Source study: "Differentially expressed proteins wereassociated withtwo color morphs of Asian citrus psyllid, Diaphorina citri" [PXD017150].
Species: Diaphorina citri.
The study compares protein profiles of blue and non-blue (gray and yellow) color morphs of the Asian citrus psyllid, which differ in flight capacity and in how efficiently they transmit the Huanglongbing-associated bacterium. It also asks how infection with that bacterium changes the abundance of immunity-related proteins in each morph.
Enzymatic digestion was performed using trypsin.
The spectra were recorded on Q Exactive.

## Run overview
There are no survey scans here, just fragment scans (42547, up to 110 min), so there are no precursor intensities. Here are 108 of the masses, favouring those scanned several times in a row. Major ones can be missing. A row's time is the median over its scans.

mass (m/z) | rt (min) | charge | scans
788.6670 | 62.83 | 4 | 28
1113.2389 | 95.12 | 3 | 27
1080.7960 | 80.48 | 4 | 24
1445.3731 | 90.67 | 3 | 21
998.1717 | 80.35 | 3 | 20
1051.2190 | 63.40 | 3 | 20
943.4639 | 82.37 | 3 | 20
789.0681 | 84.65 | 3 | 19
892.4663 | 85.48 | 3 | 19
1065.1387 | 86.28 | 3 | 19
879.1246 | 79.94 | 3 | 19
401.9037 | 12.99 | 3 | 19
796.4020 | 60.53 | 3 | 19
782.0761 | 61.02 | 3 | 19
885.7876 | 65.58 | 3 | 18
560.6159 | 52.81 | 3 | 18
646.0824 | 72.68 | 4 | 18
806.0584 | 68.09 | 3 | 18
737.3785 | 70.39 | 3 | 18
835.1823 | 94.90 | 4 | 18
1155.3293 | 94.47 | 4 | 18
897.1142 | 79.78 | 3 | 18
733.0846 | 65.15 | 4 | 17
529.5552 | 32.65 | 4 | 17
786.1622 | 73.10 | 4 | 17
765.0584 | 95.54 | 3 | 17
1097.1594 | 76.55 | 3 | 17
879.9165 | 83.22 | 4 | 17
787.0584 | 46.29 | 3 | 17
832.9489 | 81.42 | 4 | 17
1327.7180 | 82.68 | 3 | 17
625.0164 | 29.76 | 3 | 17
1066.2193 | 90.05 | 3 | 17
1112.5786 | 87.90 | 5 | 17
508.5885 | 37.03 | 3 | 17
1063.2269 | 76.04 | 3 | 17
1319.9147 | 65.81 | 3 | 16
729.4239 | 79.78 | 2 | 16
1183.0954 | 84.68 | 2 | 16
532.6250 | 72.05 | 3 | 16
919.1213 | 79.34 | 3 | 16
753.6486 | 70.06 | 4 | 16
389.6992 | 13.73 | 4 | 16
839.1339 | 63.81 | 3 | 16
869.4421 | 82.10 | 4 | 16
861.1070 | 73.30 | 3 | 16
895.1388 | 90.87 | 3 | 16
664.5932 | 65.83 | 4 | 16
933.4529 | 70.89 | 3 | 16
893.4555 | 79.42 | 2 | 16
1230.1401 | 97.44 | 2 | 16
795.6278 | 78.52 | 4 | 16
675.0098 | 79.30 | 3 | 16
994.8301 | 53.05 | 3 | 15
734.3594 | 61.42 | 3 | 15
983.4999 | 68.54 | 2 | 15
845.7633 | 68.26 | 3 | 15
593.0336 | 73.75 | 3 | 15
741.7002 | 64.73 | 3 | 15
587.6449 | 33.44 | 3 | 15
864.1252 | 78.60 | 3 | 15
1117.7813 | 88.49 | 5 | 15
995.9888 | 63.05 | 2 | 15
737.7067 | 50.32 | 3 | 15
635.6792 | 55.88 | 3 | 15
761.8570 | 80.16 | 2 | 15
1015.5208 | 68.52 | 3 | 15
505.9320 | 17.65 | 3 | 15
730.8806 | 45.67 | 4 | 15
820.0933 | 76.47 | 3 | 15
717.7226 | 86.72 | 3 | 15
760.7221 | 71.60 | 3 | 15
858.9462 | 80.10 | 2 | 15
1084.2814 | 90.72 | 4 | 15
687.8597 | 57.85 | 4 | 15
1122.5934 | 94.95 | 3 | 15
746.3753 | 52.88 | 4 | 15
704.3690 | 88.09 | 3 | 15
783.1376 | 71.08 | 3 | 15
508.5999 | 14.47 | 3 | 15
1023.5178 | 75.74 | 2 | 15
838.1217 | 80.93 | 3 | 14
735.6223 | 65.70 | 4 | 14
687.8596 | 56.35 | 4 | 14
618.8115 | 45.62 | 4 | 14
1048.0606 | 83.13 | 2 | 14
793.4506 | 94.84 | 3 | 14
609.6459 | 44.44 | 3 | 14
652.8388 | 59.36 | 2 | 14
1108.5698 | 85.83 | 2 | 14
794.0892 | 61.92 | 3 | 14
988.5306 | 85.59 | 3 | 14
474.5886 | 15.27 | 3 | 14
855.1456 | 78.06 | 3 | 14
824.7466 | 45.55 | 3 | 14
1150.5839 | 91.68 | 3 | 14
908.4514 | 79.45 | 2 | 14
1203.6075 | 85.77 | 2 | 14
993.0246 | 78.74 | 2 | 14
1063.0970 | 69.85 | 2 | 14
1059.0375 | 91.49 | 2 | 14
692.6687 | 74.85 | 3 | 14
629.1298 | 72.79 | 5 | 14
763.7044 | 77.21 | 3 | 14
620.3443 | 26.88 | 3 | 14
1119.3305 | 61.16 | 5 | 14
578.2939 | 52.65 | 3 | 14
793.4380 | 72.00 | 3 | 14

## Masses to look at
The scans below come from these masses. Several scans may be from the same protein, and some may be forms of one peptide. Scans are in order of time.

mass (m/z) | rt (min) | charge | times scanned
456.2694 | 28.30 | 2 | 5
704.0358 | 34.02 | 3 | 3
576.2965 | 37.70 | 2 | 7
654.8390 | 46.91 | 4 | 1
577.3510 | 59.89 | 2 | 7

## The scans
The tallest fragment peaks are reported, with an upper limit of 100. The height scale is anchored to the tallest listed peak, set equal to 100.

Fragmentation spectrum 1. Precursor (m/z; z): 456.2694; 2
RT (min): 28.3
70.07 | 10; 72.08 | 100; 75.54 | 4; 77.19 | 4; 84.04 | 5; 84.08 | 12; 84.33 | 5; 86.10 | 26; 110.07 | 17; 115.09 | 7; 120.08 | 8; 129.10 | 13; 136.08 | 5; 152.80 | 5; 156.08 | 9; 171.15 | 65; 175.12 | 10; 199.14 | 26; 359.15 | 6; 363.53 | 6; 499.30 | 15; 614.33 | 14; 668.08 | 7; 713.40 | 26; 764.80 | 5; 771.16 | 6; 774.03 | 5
Proposed peptide: VVVDNPLR
Chance of being right: 0.99
Other contenders: nothing close
Source protein: NADH dehydrogenase [ubiquinone] 1 alpha subcomplex subunit 7 (LOC103510596, A0A1S3D3C5)
Fragment ions: y1 (175.12); y4 (499.30); y5 (614.33); y6 (713.40); b2 (199.14); a2 (171.15); imm(P) (70.07); imm(V) (72.08); imm(L/I) (86.10)

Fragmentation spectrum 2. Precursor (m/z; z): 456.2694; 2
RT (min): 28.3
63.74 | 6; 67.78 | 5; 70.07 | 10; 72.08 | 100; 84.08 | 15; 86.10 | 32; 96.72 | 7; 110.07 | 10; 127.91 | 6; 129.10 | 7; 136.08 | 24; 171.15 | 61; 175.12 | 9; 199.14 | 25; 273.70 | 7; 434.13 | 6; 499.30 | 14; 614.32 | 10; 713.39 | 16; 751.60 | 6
Same precursor as scan 1 and at about the same time. The peaks in common include scan 1's b2, y1, y4, y5 and y6.
Proposed peptide: VVVDNPLR
Chance of being right: 0.99
Other contenders: nothing close
Source protein: NADH dehydrogenase [ubiquinone] 1 alpha subcomplex subunit 7 (LOC103510596, A0A1S3D3C5)
Fragment ions: y1 (175.12); y4 (499.30); y5 (614.32); y6 (713.39); b2 (199.14); a2 (171.15); imm(P) (70.07); imm(V) (72.08); imm(L/I) (86.10)

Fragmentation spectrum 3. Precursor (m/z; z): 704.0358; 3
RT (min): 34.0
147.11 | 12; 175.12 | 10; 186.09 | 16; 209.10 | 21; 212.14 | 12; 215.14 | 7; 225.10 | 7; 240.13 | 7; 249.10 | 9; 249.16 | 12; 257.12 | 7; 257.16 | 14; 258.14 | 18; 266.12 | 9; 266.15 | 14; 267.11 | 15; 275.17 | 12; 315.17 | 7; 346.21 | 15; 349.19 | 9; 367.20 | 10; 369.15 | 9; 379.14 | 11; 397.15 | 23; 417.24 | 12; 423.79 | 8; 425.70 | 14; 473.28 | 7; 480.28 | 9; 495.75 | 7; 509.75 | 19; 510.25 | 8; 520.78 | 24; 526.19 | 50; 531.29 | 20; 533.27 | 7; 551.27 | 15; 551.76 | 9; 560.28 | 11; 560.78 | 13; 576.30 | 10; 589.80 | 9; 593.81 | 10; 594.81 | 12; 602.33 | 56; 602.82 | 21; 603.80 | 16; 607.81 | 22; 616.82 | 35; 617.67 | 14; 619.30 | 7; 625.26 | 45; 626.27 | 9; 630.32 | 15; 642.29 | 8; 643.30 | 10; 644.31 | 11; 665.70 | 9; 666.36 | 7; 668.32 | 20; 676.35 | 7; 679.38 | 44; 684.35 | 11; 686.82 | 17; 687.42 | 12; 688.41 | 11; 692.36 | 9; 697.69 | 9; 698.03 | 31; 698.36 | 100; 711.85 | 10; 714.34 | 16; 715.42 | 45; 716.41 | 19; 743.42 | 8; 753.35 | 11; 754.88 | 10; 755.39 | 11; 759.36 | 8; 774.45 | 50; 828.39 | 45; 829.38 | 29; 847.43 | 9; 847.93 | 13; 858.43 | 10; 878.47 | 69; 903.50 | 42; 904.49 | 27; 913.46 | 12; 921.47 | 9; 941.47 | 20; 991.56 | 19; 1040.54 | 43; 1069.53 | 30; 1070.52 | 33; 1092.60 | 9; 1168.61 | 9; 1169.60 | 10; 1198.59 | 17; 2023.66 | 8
Proposed peptide: DGSHEVKPPATLYLANAAQK
Chance of being right: 0.99
Other contenders: nothing close
Source protein: NADH dehydrogenase [ubiquinone] 1 alpha subcomplex subunit 7 (LOC103510596, A0A1S3D3C5)
Fragment ions: y1 (147.11); y2 (275.17); y3 (346.21); y4 (417.24); y5 (531.29); y5^2 (266.15); y6 (602.33); y7 (715.42); y8 (878.47); y9 (991.56); y10 (1092.60); y13^2 (679.38); y14^2 (743.42); y17^3 (617.67); y19^3 (665.70); b4 (397.15); b5 (526.19); b6 (625.26); b7 (753.35); b8^2 (425.70); b10^2 (509.75); b11^2 (560.28); b12^2 (616.82); b13^2 (698.36); b14^2 (754.88); b16^2 (847.43); y2-H2O (257.16); y2-NH3 (258.14); b4-H2O (379.14); b11-H2O^2 (551.27); b11-NH3^2 (551.76); b12-H2O^2 (607.81); a4 (369.15); precursor-H2O^3 (698.03); int AN (186.09); int TL (215.14); int SH (225.10); int HE-H2O (249.10); int ANA (257.12); int HE (267.11); int PPAT (367.20); int PPATL (480.28); b11^2 13C (560.78)

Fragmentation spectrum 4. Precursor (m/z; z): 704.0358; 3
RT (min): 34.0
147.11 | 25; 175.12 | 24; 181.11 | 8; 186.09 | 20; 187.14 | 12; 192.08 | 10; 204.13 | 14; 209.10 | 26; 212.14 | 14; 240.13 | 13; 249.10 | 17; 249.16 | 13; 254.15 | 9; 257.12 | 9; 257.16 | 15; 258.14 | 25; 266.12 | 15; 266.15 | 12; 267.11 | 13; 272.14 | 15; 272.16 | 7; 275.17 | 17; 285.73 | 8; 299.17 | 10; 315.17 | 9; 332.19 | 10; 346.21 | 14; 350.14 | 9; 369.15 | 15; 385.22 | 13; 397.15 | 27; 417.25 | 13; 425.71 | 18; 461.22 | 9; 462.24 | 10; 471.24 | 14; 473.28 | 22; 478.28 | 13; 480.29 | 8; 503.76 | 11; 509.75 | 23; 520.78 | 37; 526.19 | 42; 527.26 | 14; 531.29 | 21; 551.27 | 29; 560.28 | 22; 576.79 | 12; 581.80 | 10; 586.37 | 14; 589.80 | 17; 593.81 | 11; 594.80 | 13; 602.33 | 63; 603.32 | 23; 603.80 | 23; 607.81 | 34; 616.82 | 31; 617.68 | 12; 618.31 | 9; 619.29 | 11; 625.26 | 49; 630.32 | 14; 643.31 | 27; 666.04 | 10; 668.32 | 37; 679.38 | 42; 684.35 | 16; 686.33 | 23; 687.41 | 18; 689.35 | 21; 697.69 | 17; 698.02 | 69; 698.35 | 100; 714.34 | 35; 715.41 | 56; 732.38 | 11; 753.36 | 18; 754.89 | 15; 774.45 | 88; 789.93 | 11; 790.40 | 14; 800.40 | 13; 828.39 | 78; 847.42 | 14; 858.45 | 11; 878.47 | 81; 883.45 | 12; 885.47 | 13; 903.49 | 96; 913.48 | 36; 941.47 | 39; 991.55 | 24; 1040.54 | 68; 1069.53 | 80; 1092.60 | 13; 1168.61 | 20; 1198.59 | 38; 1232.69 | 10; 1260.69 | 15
The same precursor as scan 3 and at about the same time. Shared peaks include that scan's y5, y5^2, y6, y7, y8, y9, y10 and y13^2.
Proposed peptide: DGSHEVKPPATLYLANAAQK
Chance of being right: 0.99
Other contenders: nothing close
Source protein: NADH dehydrogenase [ubiquinone] 1 alpha subcomplex subunit 7 (LOC103510596, A0A1S3D3C5)
Fragment ions: y1 (147.11); y2 (275.17); y3 (346.21); y4 (417.25); y5 (531.29); y5^2 (266.15); y6 (602.33); y7 (715.41); y8 (878.47); y9 (991.55); y10 (1092.60); y12 (1260.69); y13^2 (679.38); b4 (397.15); b5 (526.19); b6 (625.26); b7 (753.36); b8^2 (425.71); b10^2 (509.75); b11^2 (560.28); b12^2 (616.82); b13^2 (698.35); b14^2 (754.89); b15^2 (790.40); b16^2 (847.42); y2-H2O (257.16); y2-NH3 (258.14); b11-H2O^2 (551.27); b12-H2O^2 (607.81); b13-H2O^2 (689.35); a4 (369.15); precursor-H2O^3 (698.02); int ANA (257.12); int LAN (299.17)

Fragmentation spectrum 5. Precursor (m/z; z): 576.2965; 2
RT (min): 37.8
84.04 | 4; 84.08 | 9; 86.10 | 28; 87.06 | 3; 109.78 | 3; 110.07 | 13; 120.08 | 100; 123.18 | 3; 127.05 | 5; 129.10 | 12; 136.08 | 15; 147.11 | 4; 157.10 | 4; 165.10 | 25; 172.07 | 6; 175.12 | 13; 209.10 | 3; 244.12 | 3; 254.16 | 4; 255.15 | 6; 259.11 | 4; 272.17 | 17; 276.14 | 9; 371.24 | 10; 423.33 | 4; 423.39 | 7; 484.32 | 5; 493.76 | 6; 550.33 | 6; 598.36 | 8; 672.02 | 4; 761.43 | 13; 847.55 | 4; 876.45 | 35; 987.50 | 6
Proposed peptide: FQDYNIVPR
Chance of being right: 0.99
Other contenders: nothing close
Source protein: NADH dehydrogenase [ubiquinone] 1 alpha subcomplex subunit 7 (LOC103510596, A0A1S3D3C5)
Fragment ions: y1 (175.12); y2 (272.17); y3 (371.24); y4 (484.32); y5 (598.36); y6 (761.43); y7 (876.45); b2 (276.14); y2-H2O (254.16); y2-NH3 (255.15); y8-NH3 (987.50); y8-H2O^2 (493.76); b2-NH3 (259.11); imm(Q-NH3) (84.04); imm(L/I) (86.10); imm(N) (87.06); imm(F) (120.08); imm(Y) (136.08)

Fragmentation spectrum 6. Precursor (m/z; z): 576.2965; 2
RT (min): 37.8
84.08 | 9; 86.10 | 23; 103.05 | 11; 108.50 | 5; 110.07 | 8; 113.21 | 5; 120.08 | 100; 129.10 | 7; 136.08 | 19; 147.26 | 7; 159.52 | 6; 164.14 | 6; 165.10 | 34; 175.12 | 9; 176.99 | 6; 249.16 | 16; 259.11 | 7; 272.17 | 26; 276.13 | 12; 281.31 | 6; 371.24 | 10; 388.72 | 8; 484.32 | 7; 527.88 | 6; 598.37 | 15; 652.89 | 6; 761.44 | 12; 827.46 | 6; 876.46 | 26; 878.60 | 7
The same precursor as scan 5 and at about the same time. The peaks in common include scan 5's b2, y1, y2, y3, y4, y5, y6 and y7.
Proposed peptide: FQDYNIVPR
Chance of being right: 0.99
Other contenders: nothing close
Source protein: NADH dehydrogenase [ubiquinone] 1 alpha subcomplex subunit 7 (LOC103510596, A0A1S3D3C5)
Fragment ions: y1 (175.12); y2 (272.17); y3 (371.24); y4 (484.32); y5 (598.37); y6 (761.44); y7 (876.46); b2 (276.13); b2-NH3 (259.11); imm(L/I) (86.10); imm(F) (120.08); imm(Y) (136.08)

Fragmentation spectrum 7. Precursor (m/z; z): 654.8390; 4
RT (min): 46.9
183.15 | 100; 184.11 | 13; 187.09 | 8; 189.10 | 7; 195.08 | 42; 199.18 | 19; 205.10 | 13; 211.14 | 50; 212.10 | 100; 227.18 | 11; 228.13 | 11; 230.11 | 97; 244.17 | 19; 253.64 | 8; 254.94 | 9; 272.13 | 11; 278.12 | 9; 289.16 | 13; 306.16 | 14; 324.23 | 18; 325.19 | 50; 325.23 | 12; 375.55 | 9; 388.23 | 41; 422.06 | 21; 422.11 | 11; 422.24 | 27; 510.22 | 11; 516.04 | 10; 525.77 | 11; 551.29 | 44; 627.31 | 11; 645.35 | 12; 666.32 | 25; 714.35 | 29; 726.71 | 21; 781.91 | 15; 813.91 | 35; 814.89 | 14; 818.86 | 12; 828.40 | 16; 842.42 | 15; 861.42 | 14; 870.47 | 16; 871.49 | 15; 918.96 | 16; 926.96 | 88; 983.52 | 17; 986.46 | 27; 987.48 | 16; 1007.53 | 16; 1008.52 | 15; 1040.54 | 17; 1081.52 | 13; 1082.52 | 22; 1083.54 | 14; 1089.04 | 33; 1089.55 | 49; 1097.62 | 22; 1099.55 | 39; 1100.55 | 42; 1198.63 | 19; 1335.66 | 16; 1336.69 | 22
Proposed peptide: TQPLPNLPEGPHHVLSANYYVNR
Chance of being right: 0.99
Other contenders: nothing close
Source protein: NADH dehydrogenase [ubiquinone] 1 alpha subcomplex subunit 7 (LOC103510596, A0A1S3D3C5)
Fragment ions: y2 (289.16); y3 (388.23); y4 (551.29); y5 (714.35); y6 (828.40); y8 (986.46); y9 (1099.55); y10 (1198.63); y11 (1335.66); y14^2 (813.91); y16^2 (926.96); y19^2 (1089.04); b2 (230.11); y2-NH3 (272.13); y9-NH3 (1082.52); b2-H2O (212.10); b4-H2O (422.24); int PL-CO (183.15); int PL (211.14); int NL (228.13); int NY (278.12); int LPN (325.19); y19^2 13C (1089.55); y9 13C (1100.55)

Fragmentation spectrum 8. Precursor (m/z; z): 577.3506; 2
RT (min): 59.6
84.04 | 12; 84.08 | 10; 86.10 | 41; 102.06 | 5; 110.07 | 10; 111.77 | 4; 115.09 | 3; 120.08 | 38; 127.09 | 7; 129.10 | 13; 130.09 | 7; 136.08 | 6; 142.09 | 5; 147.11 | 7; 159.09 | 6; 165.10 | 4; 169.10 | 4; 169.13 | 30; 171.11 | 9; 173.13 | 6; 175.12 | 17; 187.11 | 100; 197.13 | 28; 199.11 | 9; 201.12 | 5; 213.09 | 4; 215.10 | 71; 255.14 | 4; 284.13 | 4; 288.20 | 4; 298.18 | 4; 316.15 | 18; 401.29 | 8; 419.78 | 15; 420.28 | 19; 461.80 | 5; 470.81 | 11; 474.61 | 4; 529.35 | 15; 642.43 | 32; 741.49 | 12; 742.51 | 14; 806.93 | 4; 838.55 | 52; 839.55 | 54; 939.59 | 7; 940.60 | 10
Proposed peptide: DVTPVIQLLR
Chance of being right: 0.99
Other contenders: nothing close
Source protein: NADH dehydrogenase [ubiquinone] 1 alpha subcomplex subunit 7 (LOC103510596, A0A1S3D3C5)
Fragment ions: y1 (175.12); y2 (288.20); y3 (401.29); y4 (529.35); y5 (642.43); y6 (741.49); y7 (838.55); y7^2 (419.78); y8 (939.59); b2 (215.10); b3 (316.15); a2 (187.11); int PV-CO (169.13); int TP-CO (171.11); int VT-CO (173.13); int PV (197.13); int TP (199.11); int VT (201.12); int VTP (298.18); imm(Q-NH3) (84.04); imm(L/I) (86.10); y7 13C (839.55)

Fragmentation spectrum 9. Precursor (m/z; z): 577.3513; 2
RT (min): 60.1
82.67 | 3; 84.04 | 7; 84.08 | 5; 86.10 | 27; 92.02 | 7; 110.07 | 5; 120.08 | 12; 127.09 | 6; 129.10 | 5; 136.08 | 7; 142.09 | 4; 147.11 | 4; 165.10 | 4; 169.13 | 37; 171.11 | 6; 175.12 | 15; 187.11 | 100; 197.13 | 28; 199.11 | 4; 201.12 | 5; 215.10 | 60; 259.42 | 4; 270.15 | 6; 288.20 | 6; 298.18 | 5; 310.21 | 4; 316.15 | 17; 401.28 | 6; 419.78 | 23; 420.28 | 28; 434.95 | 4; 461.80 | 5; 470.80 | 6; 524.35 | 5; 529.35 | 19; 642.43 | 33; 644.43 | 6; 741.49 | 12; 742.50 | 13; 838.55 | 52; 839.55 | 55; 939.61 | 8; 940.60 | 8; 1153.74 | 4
Same precursor as scan 8. Shared peaks include scan 8's y2, y3, y4, y5, y6, y7, y7^2 and y8.
Proposed peptide: DVTPVIQLLR
Chance of being right: 0.99
Other contenders: nothing close
Source protein: NADH dehydrogenase [ubiquinone] 1 alpha subcomplex subunit 7 (LOC103510596, A0A1S3D3C5)
Fragment ions: y1 (175.12); y2 (288.20); y3 (401.28); y4 (529.35); y5 (642.43); y6 (741.49); y7 (838.55); y7^2 (419.78); y8 (939.61); b2 (215.10); b3 (316.15); a2 (187.11); int PV-CO (169.13); int TP-CO (171.11); int PV (197.13); int TP (199.11); int VT (201.12); int VTP (298.18); int PVI (310.21); imm(Q-NH3) (84.04); imm(L/I) (86.10); y7 13C (839.55); y8 13C (940.60)

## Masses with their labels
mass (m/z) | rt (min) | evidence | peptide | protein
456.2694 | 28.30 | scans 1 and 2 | VVVDNPLR | NADH dehydrogenase [ubiquinone] 1 alpha subcomplex subunit 7 (A0A1S3D3C5)
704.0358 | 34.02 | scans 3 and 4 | DGSHEVKPPATLYLANAAQK | NADH dehydrogenase [ubiquinone] 1 alpha subcomplex subunit 7 (A0A1S3D3C5)
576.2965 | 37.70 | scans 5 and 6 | FQDYNIVPR | NADH dehydrogenase [ubiquinone] 1 alpha subcomplex subunit 7 (A0A1S3D3C5)
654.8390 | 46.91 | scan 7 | TQPLPNLPEGPHHVLSANYYVNR | NADH dehydrogenase [ubiquinone] 1 alpha subcomplex subunit 7 (A0A1S3D3C5)
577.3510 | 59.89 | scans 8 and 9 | DVTPVIQLLR | NADH dehydrogenase [ubiquinone] 1 alpha subcomplex subunit 7 (A0A1S3D3C5)

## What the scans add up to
- Scans 1, 2, 3, 4, 5, 6, 7, 8 and 9: 5 peptides of NADH dehydrogenase [ubiquinone] 1 alpha subcomplex subunit 7 (LOC103510596, A0A1S3D3C5). These scans cover residues 8-17 and 27-86 of its 92 residues.